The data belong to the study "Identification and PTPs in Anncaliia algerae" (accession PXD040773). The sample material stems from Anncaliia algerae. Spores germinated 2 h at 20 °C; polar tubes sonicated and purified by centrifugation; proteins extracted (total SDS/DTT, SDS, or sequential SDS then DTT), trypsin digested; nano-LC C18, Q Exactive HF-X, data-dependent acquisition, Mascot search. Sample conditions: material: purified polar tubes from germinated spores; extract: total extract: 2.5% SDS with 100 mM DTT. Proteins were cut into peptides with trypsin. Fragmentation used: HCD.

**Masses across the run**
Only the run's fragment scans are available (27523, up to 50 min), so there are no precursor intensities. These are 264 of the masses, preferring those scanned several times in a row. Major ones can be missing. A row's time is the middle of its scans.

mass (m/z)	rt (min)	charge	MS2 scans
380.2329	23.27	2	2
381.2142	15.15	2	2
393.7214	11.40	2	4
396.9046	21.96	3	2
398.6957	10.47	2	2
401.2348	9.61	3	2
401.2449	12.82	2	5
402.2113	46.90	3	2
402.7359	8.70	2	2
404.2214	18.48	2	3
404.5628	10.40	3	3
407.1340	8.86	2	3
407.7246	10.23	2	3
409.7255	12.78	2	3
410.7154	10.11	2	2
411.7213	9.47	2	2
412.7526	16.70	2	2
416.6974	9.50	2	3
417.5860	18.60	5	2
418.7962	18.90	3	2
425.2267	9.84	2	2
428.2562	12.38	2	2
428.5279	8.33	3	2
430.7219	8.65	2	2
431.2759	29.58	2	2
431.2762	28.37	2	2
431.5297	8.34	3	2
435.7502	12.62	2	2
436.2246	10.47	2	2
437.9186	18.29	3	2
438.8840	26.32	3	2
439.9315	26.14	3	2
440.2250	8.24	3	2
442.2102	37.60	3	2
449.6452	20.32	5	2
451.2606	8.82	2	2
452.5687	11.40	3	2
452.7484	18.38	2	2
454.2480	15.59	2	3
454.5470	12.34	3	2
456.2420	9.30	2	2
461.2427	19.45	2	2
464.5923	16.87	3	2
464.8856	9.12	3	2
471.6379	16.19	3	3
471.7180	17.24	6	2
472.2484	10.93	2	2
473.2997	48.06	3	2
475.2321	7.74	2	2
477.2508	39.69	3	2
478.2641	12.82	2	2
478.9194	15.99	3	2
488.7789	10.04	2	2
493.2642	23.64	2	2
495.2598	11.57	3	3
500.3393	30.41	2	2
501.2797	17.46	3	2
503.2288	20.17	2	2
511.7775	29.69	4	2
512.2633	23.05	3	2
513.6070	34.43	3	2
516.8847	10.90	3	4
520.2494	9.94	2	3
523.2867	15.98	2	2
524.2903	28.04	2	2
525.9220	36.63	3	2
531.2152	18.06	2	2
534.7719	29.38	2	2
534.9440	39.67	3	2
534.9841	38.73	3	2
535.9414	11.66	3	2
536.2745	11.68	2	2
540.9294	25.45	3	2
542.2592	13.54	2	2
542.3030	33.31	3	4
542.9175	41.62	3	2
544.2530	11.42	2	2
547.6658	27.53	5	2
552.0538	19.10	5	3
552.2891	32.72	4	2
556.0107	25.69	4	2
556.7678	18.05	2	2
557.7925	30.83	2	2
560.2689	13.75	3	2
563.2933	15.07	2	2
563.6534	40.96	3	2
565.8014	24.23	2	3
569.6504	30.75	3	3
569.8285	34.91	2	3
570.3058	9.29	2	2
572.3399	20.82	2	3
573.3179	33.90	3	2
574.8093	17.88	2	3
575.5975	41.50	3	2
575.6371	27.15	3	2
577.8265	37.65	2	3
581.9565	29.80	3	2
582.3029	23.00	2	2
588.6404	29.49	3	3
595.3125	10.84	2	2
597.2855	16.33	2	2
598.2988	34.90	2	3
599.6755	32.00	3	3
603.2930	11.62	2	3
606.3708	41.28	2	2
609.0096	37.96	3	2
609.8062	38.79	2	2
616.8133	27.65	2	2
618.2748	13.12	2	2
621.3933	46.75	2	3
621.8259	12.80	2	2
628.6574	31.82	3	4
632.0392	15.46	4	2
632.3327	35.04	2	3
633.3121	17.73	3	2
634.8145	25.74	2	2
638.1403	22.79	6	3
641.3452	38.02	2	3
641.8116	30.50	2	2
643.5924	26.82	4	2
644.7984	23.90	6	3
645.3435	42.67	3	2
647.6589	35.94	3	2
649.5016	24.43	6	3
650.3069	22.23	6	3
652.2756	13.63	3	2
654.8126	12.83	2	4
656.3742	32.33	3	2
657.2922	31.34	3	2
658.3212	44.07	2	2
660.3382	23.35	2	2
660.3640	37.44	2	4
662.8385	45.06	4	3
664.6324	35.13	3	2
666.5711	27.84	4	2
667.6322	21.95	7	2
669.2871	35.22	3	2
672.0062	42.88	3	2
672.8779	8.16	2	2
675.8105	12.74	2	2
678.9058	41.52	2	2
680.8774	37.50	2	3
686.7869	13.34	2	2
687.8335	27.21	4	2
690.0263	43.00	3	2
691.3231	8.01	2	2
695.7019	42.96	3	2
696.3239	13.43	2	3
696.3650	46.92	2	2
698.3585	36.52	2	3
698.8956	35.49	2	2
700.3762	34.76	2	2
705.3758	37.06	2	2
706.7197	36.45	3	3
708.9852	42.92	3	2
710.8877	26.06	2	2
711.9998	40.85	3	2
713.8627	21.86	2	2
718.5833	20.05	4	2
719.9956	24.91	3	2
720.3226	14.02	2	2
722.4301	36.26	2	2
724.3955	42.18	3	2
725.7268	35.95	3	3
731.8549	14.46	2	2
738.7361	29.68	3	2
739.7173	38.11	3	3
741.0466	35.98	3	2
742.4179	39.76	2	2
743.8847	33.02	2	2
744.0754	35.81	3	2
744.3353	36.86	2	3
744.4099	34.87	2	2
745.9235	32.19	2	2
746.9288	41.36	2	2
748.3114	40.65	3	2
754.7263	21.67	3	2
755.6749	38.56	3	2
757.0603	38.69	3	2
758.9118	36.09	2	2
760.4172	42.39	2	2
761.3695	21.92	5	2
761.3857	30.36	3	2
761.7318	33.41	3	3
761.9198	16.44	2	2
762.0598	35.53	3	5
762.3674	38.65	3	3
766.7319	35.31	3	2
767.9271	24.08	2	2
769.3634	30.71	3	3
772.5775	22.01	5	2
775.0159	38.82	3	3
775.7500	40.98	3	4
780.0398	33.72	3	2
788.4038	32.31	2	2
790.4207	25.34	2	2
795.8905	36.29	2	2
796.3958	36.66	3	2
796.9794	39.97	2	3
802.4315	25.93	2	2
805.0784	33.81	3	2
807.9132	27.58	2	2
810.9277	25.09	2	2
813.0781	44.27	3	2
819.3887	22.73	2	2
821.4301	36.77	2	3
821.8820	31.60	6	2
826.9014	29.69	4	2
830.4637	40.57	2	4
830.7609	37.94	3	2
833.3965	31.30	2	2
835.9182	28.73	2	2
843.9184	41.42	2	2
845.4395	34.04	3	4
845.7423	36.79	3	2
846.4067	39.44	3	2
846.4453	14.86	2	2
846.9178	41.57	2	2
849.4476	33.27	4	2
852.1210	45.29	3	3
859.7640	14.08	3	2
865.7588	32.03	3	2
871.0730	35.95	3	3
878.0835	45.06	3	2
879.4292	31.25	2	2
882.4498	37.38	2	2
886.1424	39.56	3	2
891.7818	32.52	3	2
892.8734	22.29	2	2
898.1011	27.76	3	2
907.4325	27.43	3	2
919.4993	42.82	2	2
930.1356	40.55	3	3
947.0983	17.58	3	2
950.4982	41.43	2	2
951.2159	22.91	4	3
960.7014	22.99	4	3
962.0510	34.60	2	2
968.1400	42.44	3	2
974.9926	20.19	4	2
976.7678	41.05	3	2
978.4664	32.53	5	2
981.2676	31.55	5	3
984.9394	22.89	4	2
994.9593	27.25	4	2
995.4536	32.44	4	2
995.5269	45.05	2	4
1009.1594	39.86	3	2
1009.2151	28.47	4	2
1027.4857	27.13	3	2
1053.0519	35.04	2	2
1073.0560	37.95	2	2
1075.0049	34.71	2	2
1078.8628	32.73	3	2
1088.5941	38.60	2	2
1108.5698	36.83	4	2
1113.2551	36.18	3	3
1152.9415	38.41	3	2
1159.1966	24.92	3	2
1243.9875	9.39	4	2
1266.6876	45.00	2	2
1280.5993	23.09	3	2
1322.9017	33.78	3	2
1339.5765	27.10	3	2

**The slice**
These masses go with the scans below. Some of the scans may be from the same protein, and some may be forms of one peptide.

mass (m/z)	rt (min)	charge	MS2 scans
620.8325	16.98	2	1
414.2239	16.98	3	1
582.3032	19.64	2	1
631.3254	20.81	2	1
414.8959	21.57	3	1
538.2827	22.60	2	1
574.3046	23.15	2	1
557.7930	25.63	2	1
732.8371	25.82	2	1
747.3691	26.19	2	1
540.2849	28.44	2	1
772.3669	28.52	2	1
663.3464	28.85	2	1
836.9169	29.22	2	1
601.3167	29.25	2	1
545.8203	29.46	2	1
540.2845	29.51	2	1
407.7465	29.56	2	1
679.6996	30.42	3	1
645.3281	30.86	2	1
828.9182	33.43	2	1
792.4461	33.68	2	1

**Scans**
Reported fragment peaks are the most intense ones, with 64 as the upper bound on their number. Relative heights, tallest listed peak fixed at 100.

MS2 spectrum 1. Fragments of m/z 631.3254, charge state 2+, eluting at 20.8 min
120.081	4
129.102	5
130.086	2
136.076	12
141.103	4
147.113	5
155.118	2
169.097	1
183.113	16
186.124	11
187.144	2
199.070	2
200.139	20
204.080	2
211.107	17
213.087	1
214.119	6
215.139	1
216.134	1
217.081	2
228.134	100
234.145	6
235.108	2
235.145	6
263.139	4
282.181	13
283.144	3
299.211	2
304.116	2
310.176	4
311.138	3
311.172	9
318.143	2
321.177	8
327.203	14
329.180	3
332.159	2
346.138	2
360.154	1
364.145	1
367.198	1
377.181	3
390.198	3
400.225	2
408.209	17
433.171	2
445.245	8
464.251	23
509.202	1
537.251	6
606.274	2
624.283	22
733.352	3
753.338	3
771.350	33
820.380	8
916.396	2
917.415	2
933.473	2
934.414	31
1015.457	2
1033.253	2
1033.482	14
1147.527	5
Best match: NLTISGPDPGYK 0.99
From: Saccharopine dehydrogenase NADP binding domain-containing protein (H312_01954, A0A059F033)
Fragment annotation: 228.134 b2, 464.251 y4, 200.139 a2, 211.107 b2-NH3, 136.076 immonium Y, 311.172 b3-H2O, 820.380 y8, 129.102 y1-H2O, 147.113 y1, 310.176 y2, 733.352 y7, 329.180 b3, 187.144 internal LT-CO, 130.086 y1-NH3, 318.143 internal PGY, 933.473 y9, 433.171 internal DPGY, 215.139 internal LT, 367.198 y3, 213.087 internal PD

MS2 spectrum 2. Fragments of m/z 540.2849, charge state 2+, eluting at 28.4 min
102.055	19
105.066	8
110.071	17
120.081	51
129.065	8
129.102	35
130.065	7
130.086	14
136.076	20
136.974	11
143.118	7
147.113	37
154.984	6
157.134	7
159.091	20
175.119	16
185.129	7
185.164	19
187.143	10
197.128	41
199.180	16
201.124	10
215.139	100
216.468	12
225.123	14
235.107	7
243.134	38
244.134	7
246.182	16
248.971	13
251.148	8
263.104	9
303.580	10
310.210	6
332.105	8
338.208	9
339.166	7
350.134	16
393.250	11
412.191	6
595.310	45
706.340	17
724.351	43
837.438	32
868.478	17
Best match: ELLESDFVK 0.99
From: Uncharacterized protein (H312_00433, A0A059F5D5)
Fragment annotation: 215.139 a2, 120.081 immonium F, 595.310 y5, 724.351 y6, 243.134 b2, 147.113 y1, 129.102 y1-H2O, 837.438 y7, 102.055 a1, 706.340 y6-H2O, 246.182 y2, 350.134 internal SDF, 225.123 b2-H2O, 130.086 y1-NH3, 393.250 y3, 263.104 internal DF, 338.208 b3-H2O, 235.107 internal DF-CO

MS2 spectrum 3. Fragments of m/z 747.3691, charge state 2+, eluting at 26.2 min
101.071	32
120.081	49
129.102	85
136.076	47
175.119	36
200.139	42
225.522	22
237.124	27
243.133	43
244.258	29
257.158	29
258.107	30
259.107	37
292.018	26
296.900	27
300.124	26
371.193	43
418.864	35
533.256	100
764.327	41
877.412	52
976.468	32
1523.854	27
Best match: IEQFVIC[Carbamidomethyl]APSDSK 0.99
From: serine--tRNA ligase (H312_03435, A0A059EWD4)
Fragment annotation: 533.256 y5, 129.102 y1-H2O, 877.412 y8, 120.081 immonium F, 371.193 b3, 243.133 b2, 764.327 y7, 976.468 y9, 101.071 immonium Q

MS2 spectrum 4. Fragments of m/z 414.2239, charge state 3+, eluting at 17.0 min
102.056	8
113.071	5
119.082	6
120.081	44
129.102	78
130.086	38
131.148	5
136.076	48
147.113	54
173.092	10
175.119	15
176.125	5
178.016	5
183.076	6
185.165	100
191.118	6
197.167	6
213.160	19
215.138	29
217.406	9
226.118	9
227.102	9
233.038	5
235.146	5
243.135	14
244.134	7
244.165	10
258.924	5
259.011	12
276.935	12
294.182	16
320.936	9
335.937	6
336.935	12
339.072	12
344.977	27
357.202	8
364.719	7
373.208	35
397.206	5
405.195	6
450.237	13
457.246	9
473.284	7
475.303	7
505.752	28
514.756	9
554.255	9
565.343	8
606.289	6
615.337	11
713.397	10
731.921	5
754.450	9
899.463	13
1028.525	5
Best match: VLEADKQYFK 0.99
From: Uncharacterized protein (H312_00433, A0A059F5D5)
Fragment annotation: 185.165 a2, 129.102 y1-H2O, 147.113 y1, 136.076 immonium Y, 120.081 immonium F, 130.086 y1-NH3, 215.138 internal LE-CO, 505.752 y8-H2O^2+, 213.160 b2, 294.182 y2, 243.135 internal LE, 899.463 y7, 450.237 y7^2+, 713.397 y5, 457.246 y3, 514.756 y8^2+, 357.202 y5^2+, 102.056 immonium E

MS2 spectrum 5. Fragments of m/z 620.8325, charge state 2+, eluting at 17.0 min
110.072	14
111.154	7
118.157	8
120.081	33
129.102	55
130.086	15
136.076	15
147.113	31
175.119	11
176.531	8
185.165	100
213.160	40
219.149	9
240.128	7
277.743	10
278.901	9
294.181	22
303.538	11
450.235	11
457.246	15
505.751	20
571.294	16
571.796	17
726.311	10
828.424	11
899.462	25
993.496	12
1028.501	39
The same neutral mass as scan 4, at another charge and at about the same time. Recurring here: scan 4's b2, y1, y2, y3, y7 and y7^2+.
Best match: VLEADKQYFK 0.99
From: Uncharacterized protein (H312_00433, A0A059F5D5)
Fragment annotation: 185.165 a2, 129.102 y1-H2O, 213.160 b2, 1028.501 y8, 120.081 immonium F, 147.113 y1, 899.462 y7, 294.181 y2, 505.751 y8-H2O^2+, 571.796 y9^2+ iso1, 571.294 y9^2+, 457.246 y3, 130.086 y1-NH3, 136.076 immonium Y, 828.424 y6, 450.235 y7^2+

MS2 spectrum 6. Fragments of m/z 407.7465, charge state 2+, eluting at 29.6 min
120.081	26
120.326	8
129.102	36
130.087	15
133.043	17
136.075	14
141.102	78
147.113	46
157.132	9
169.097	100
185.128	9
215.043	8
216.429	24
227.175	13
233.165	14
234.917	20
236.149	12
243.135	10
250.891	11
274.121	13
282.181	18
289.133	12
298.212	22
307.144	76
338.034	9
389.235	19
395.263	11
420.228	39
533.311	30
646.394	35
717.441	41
Best match: PAILLC[Carbamidomethyl]K 0.99
From: Uncharacterized protein (H312_00433, A0A059F5D5)
Fragment annotation: 169.097 b2, 141.102 a2, 307.144 y2, 147.113 y1, 420.228 y3, 129.102 y1-H2O, 646.394 y5, 533.311 y4, 298.212 internal AIL, 282.181 b3, 133.043 immonium C(cam), 130.087 y1-NH3, 274.121 internal LC[Carbamidomethyl], 227.175 internal IL, 289.133 y2-H2O, 395.263 b4, 185.128 internal AI, 157.132 internal AI-CO

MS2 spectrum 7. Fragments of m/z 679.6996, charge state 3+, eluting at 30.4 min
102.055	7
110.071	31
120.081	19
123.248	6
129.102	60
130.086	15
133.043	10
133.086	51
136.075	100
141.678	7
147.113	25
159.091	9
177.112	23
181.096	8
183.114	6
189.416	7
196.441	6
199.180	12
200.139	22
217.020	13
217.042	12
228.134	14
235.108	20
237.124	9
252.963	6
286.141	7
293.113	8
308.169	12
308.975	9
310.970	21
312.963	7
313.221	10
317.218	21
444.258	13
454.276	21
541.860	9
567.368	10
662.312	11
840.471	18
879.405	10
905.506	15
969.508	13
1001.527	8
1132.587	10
Best match: KAILNYTTYEC[Carbamidomethyl]LIHGLK 0.99
From: Saccharopine dehydrogenase NADP binding domain-containing protein (H312_01954, A0A059F033)
Fragment annotation: 136.075 immonium Y, 129.102 y1-H2O, 110.071 immonium H, 147.113 y1, 200.139 b2, 317.218 y3, 454.276 y4, 840.471 y7, 130.086 y1-NH3, 905.506 b8, 228.134 internal LN, 444.258 b8-H2O^2+, 969.508 y8, 308.169 internal IHG, 567.368 y5, 133.043 immonium C(cam), 1132.587 y9, 313.221 b3, 293.113 internal YE, 102.055 immonium E, 183.114 b2-NH3

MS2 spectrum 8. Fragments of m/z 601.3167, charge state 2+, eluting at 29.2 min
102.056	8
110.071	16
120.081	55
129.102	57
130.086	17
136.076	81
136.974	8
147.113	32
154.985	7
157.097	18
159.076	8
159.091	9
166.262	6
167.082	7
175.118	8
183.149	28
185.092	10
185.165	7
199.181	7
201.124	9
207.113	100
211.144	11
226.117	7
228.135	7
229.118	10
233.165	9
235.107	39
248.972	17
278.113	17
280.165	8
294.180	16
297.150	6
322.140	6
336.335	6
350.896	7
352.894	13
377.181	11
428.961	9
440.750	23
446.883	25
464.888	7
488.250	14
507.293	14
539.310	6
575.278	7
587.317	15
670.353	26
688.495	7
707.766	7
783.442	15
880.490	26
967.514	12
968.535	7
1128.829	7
Best match: AYSPIYNVFK 0.99
From: Uncharacterized protein (H312_00433, A0A059F5D5)
Fragment annotation: 207.113 a2, 136.076 immonium Y, 129.102 y1-H2O, 120.081 immonium F, 235.107 b2, 147.113 y1, 183.149 internal PI-CO, 670.353 y5, 880.490 y7, 440.750 y7^2+, 157.097 internal SP-CO, 278.113 internal YN, 130.086 y1-NH3, 294.180 y2, 587.317 internal PIYNV, 783.442 y6, 488.250 internal PIYN, 507.293 y4, 967.514 y8, 377.181 internal YNV, 211.144 internal PI, 185.092 internal SP, 167.082 internal SP-H2O, 322.140 b3

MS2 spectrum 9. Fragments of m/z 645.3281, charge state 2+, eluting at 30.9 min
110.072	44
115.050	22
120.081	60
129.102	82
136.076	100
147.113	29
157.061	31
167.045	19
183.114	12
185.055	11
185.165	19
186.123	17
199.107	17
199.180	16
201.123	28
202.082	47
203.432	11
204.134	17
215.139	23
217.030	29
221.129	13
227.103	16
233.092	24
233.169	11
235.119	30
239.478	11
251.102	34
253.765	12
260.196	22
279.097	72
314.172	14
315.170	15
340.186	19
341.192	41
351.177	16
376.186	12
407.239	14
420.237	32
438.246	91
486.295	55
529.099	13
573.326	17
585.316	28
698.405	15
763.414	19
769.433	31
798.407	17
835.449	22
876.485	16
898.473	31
Best match: YDIEALFPHGK 0.99
From: serine--tRNA ligase (H312_03435, A0A059EWD4)
Fragment annotation: 136.076 immonium Y, 438.246 y4, 129.102 y1-H2O, 279.097 b2, 120.081 immonium F, 110.072 immonium H, 341.192 y3, 251.102 a2, 420.237 y4-H2O, 769.433 y7, 898.473 y8, 235.119 internal PH, 147.113 y1, 585.316 y5, 204.134 y2, 186.123 y2-H2O, 698.405 y6, 314.172 internal IEA

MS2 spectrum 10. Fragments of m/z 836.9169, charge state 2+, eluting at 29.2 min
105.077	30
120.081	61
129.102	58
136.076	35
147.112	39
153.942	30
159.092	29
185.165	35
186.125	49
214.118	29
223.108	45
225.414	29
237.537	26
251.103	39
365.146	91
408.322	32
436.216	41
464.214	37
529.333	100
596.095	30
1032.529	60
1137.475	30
Best match: SYNVIFM[Oxidation]GTDPSVVK 0.90
From: Saccharopine dehydrogenase NADP binding domain-containing protein (H312_01954, A0A059F033)
Fragment annotation: 529.333 y5, 365.146 b3, 120.081 immonium F, 1032.529 y10-CH4SO, 129.102 y1-H2O, 186.125 internal NV-CO, 223.108 a2, 436.216 a4, 147.112 y1, 251.103 b2, 464.214 b4, 136.076 immonium Y, 214.118 internal NV

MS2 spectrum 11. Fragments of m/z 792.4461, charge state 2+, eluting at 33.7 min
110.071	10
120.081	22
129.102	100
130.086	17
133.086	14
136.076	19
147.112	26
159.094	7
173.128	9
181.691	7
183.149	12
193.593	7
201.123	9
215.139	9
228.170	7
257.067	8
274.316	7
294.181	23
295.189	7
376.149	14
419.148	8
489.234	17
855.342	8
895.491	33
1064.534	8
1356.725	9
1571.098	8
Best match: KVYANLPYDIIFK 0.90
From: serine--tRNA ligase (H312_03435, A0A059EWD4)
Fragment annotation: 129.102 y1-H2O, 895.491 y7, 147.112 y1, 294.181 y2, 120.081 immonium F, 136.076 immonium Y, 130.086 y1-NH3, 489.234 internal LPYD, 376.149 internal PYD, 1356.725 y11, 1064.534 b9, 228.170 b2

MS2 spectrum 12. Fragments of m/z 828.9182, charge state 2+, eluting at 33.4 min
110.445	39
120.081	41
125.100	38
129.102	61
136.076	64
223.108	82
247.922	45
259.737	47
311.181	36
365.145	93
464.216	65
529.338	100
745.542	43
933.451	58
Relative to scan 10, the neutral mass is about 16.00 Da lighter. Recurring here: that scan's b3, b4 and y5.
Best match: SYNVIFMGTDPSVVK 0.60
From: Saccharopine dehydrogenase NADP binding domain-containing protein (H312_01954, A0A059F033), if the peptide is right
Fragment annotation: 529.338 y5, 365.145 b3, 223.108 a2, 464.216 b4, 136.076 immonium Y, 129.102 y1-H2O, 120.081 immonium F

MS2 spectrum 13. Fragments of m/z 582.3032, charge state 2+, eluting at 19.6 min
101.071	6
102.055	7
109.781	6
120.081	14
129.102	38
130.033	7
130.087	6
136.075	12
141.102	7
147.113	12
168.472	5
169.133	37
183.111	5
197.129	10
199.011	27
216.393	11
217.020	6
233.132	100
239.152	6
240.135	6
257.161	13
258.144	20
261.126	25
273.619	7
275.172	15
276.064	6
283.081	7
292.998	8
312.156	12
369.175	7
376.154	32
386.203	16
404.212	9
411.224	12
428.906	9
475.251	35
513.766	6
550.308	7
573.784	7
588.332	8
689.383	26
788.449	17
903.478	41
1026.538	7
Best match: M[Oxidation]IDVTIAEQK 0.99
From: Uncharacterized protein (H312_00433, A0A059F5D5)
Fragment annotation: 233.132 a2, 903.478 y8, 129.102 y1-H2O, 475.251 y4, 376.154 b3, 689.383 y6, 261.126 b2, 258.144 y2-NH3, 788.449 y7, 386.203 y3-H2O, 275.172 y2, 257.161 y2-H2O, 147.113 y1, 411.224 b4-CH4SO, 312.156 b3-CH4SO, 197.129 b2-CH4SO, 404.212 y3, 588.332 y5, 102.055 immonium E, 573.784 precursor-NH3^2+, 101.071 immonium Q, 130.087 y1-NH3

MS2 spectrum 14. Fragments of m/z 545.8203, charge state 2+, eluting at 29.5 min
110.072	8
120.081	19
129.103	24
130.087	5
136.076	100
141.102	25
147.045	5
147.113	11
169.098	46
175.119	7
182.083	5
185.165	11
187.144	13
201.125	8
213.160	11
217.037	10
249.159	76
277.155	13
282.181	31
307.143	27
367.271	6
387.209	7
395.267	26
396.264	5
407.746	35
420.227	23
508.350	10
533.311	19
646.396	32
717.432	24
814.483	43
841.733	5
Relative to scan 6, the neutral mass is about 276.15 Da heavier. The peaks in common include that scan's y1, y2, y3, y4 and y5.
Best match: IYPAILLC[Carbamidomethyl]K 0.99
From: Uncharacterized protein (H312_00433, A0A059F5D5)
Fragment annotation: 136.076 immonium Y, 249.159 a2, 169.098 internal PA, 814.483 y7, 407.746 y7^2+, 646.396 y5, 282.181 internal PAI, 307.143 y2, 395.267 internal PAIL, 141.102 internal PA-CO, 717.432 y6, 129.103 y1-H2O, 420.227 y3, 533.311 y4, 277.155 b2, 147.113 y1, 508.350 internal PAILL, 130.087 y1-NH3

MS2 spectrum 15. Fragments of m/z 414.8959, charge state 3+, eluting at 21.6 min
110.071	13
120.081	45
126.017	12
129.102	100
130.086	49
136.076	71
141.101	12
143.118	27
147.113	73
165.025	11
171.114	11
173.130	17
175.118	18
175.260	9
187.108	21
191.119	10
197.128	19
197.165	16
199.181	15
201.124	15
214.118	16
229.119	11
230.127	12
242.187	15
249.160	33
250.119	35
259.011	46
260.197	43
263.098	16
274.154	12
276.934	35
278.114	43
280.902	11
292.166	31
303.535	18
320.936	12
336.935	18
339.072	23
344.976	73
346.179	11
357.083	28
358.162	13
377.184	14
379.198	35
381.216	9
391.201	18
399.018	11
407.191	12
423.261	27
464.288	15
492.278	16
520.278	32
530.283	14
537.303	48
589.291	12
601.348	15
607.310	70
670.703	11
Best match: KYSLDVNYIK 0.99
From: Uncharacterized protein (H312_00433, A0A059F5D5)
Fragment annotation: 129.102 y1-H2O, 147.113 y1, 136.076 immonium Y, 607.310 b5, 130.086 y1-NH3, 537.303 y4, 260.197 y2, 379.198 b3, 520.278 y4-NH3, 292.166 b2, 423.261 y3, 391.201 internal NYI, 492.278 b4, 464.288 a4, 242.187 y2-H2O, 377.184 internal VNY, 274.154 b2-H2O

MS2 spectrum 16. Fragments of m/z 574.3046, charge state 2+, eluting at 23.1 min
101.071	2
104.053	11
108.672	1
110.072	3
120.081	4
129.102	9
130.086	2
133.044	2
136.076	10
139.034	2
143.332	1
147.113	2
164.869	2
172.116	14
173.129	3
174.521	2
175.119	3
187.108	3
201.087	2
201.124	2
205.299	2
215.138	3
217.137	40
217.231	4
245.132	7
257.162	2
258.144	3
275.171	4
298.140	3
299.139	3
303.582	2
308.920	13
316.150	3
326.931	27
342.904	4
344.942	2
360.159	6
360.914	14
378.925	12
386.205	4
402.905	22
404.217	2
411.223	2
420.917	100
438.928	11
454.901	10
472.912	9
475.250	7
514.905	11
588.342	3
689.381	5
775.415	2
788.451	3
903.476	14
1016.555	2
Relative to scan 13, this peptide measures about 16.00 Da lighter. Recurring here: that scan's y1, y2, y3, y4, y5, y6, y7 and y8. Shifted by that mass: scan 13's b2 to 245.132, b3 to 360.159.
Best match: MIDVTIAEQK 0.99
From: Uncharacterized protein (H312_00433, A0A059F5D5)
Fragment annotation: 217.137 a2, 903.476 y8, 104.053 immonium M, 129.102 y1-H2O, 245.132 b2, 475.250 y4, 360.159 b3, 689.381 y6, 275.171 y2, 386.205 y3-H2O, 788.451 y7, 316.150 internal DVT, 588.342 y5, 298.140 internal DVT-H2O, 258.144 y2-NH3, 257.162 y2-H2O, 101.071 immonium Q, 130.086 y1-NH3, 1016.555 y9, 404.217 y3, 147.113 y1

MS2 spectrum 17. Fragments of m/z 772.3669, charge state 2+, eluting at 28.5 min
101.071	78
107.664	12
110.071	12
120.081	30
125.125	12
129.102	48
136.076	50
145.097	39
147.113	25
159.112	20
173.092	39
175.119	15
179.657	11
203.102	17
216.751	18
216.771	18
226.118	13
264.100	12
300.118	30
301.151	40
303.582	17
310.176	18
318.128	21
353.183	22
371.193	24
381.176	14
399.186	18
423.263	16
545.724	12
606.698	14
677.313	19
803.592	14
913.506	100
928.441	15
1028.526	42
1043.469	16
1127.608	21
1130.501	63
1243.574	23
Best match: TAQLSDFDDQLYK 0.99
From: serine--tRNA ligase (H312_03435, A0A059EWD4)
Fragment annotation: 101.071 immonium Q, 1130.501 y9, 136.076 immonium Y, 129.102 y1-H2O, 301.151 b3, 145.097 a2, 173.092 b2, 120.081 immonium F, 147.113 y1, 1243.574 y10, 677.313 y11-H2O^2+, 310.176 y2, 1043.469 y8, 423.263 y3, 928.441 y7

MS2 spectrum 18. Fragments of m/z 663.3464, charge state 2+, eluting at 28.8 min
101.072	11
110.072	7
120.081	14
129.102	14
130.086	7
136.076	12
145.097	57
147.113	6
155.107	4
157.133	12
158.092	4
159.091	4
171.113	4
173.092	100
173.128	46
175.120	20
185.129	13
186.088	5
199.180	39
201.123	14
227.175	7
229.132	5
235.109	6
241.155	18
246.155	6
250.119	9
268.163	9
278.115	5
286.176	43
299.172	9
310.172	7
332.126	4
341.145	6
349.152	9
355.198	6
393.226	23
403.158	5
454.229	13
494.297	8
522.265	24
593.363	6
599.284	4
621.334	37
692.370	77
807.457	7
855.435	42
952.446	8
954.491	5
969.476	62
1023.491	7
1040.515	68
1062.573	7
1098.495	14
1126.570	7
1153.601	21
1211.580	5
Best match: TALANYAVEFAR 0.99
From: serine--tRNA ligase (H312_03435, A0A059EWD4)
Fragment annotation: 173.092 b2, 692.370 y6, 1040.515 y9, 969.476 y8, 145.097 a2, 286.176 b3, 855.435 y7, 621.334 y5, 522.265 y4, 393.226 y3, 1153.601 y10, 175.120 y1, 120.081 immonium F, 185.129 internal AL, 454.229 b5-NH3, 157.133 internal AL-CO, 136.076 immonium Y, 250.119 internal NY-CO, 299.172 internal LAN, 349.152 internal ANY, 268.163 b3-H2O, 952.446 y8-NH3, 1023.491 y9-NH3, 246.155 y2, 235.109 internal YA, 186.088 internal AN, 278.115 internal NY, 229.132 y2-NH3, 158.092 y1-NH3, 171.113 internal AV

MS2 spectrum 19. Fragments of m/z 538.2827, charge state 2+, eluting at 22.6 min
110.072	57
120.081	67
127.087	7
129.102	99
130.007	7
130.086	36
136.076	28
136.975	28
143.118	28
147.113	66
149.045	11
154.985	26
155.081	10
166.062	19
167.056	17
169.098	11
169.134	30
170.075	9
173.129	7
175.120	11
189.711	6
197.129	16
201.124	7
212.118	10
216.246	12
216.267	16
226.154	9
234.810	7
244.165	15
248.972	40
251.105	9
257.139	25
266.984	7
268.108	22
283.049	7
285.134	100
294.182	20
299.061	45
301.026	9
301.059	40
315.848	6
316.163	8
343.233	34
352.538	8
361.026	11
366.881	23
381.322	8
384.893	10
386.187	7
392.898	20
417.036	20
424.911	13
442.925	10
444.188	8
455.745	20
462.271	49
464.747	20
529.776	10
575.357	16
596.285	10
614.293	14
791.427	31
Best match: FHTDIPAFK 0.99
From: Uncharacterized protein (H312_00433, A0A059F5D5)
Fragment annotation: 285.134 b2, 129.102 y1-H2O, 120.081 immonium F, 147.113 y1, 110.072 immonium H, 462.271 y4, 130.086 y1-NH3, 791.427 y7, 257.139 a2, 464.747 y8^2+, 455.745 y8-H2O^2+, 294.182 y2, 575.357 y5, 614.293 b5, 169.098 internal PA, 529.776 precursor-NH3^2+, 596.285 b5-H2O, 251.105 b4^2+, 316.163 internal PAF, 386.187 b3

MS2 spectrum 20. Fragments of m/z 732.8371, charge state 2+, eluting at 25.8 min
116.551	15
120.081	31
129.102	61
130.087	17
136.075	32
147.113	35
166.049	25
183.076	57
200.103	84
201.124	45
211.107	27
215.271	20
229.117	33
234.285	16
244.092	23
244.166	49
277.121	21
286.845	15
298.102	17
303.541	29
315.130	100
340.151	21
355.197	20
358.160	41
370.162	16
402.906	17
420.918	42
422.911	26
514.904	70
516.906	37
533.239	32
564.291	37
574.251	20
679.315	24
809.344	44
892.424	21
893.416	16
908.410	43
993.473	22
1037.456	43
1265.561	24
Best match: AQDLEVFEC[Carbamidomethyl]EPK 0.99
From: Saccharopine dehydrogenase NADP binding domain-containing protein (H312_01954, A0A059F033)
Fragment annotation: 315.130 b3, 200.103 b2, 129.102 y1-H2O, 183.076 b2-NH3, 244.166 y2, 201.124 internal DL-CO, 809.344 y6, 908.410 y7, 1037.456 y8, 358.160 internal DLE, 147.113 y1, 229.117 internal DL, 533.239 y4, 120.081 immonium F, 1265.561 y10, 244.092 internal QD, 340.151 internal DLE-H2O, 355.197 y3-H2O, 130.087 y1-NH3, 298.102 b3-NH3

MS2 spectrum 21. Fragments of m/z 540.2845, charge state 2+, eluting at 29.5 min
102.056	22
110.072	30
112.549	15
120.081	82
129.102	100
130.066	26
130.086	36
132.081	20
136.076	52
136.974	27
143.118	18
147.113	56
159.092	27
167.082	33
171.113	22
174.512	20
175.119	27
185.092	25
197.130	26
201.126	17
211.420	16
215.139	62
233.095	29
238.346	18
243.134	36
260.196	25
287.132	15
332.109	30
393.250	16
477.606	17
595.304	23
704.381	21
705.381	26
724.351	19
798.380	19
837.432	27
The same precursor as scan 2. The peaks in common include scan 2's b2, y1, y3, y5, y6 and y7.
Best match: ELLESDFVK 0.99
From: Uncharacterized protein (H312_00433, A0A059F5D5)
Fragment annotation: 129.102 y1-H2O, 120.081 immonium F, 215.139 a2, 147.113 y1, 130.086 y1-NH3, 243.134 b2, 332.109 internal ESD, 837.432 y7, 595.304 y5, 102.056 a1, 724.351 y6, 393.250 y3

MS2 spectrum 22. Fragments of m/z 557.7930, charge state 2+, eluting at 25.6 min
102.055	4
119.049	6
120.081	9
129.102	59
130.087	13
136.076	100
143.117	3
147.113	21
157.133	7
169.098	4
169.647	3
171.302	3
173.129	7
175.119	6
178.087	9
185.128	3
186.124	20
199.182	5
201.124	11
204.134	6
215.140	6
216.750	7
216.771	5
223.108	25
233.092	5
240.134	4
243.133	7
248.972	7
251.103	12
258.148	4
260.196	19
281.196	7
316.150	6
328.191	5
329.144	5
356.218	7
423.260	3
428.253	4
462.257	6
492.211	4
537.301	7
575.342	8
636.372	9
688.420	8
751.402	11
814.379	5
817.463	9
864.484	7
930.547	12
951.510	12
Against scan 15, this peptide measures about 128.09 Da lighter. Shared peaks include scan 15's y1, y2, y3 and y4. Shifted by that mass: scan 15's b3 to 251.103 (b2 here).
Best match: YSLDVNYIK 0.99
From: Uncharacterized protein (H312_00433, A0A059F5D5)
Fragment annotation: 136.076 immonium Y, 129.102 y1-H2O, 223.108 a2, 147.113 y1, 260.196 y2, 130.087 y1-NH3, 251.103 b2, 951.510 y8, 201.124 internal SL, 751.402 y6, 636.372 y5, 864.484 y7, 173.129 internal SL-CO, 537.301 y4, 316.150 internal SLD, 233.092 b2-H2O, 329.144 internal DVN, 492.211 internal DVNY, 423.260 y3

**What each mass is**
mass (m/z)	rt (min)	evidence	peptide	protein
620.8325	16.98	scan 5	VLEADKQYFK	Uncharacterized protein (A0A059F5D5)
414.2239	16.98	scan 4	VLEADKQYFK	Uncharacterized protein (A0A059F5D5)
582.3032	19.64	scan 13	M[Oxidation]IDVTIAEQK	Uncharacterized protein (A0A059F5D5)
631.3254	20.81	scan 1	NLTISGPDPGYK	Saccharopine dehydrogenase NADP binding domain-containing protein (A0A059F033)
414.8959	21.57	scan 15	KYSLDVNYIK	Uncharacterized protein (A0A059F5D5)
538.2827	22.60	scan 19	FHTDIPAFK	Uncharacterized protein (A0A059F5D5)
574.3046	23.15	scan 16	MIDVTIAEQK	Uncharacterized protein (A0A059F5D5)
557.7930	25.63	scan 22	YSLDVNYIK	Uncharacterized protein (A0A059F5D5)
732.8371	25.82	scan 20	AQDLEVFEC[Carbamidomethyl]EPK	Saccharopine dehydrogenase NADP binding domain-containing protein (A0A059F033)
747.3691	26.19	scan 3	IEQFVIC[Carbamidomethyl]APSDSK	serine--tRNA ligase (A0A059EWD4)
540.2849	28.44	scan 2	ELLESDFVK	Uncharacterized protein (A0A059F5D5)
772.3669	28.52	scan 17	TAQLSDFDDQLYK	serine--tRNA ligase (A0A059EWD4)
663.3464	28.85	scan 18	TALANYAVEFAR	serine--tRNA ligase (A0A059EWD4)
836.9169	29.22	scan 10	SYNVIFM[Oxidation]GTDPSVVK	Saccharopine dehydrogenase NADP binding domain-containing protein (A0A059F033)
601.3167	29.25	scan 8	AYSPIYNVFK	Uncharacterized protein (A0A059F5D5)
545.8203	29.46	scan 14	IYPAILLC[Carbamidomethyl]K	Uncharacterized protein (A0A059F5D5)
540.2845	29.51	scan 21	ELLESDFVK	Uncharacterized protein (A0A059F5D5)
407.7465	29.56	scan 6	PAILLC[Carbamidomethyl]K	Uncharacterized protein (A0A059F5D5)
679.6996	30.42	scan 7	KAILNYTTYEC[Carbamidomethyl]LIHGLK	Saccharopine dehydrogenase NADP binding domain-containing protein (A0A059F033)
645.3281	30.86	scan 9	YDIEALFPHGK	serine--tRNA ligase (A0A059EWD4)
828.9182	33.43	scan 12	SYNVIFMGTDPSVVK (uncertain)	Saccharopine dehydrogenase NADP binding domain-containing protein (A0A059F033), if the peptide is right
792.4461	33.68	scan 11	KVYANLPYDIIFK	serine--tRNA ligase (A0A059EWD4)

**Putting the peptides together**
- Scans 1, 7, 10 and 20: 4 peptides of Saccharopine dehydrogenase NADP binding domain-containing protein (H312_01954, A0A059F033). These scans cover residues 50-61, 162-178, 208-222 and 314-325 of its 374 residues. Scan 12 may belong here too.
- Scans 2, 4, 5, 6, 8, 13, 14, 15, 16, 19, 21 and 22: 9 peptides of Uncharacterized protein (H312_00433, A0A059F5D5). These scans cover residues 123-142, 162-170, 219-227, 265-274, 300-309 and 374-382 of its 405 residues.
- Scans 3, 9, 11, 17 and 18: 5 peptides of serine--tRNA ligase (H312_03435, A0A059EWD4). These scans cover residues 136-148, 178-189, 210-222, 285-297 and 336-346 of its 427 residues.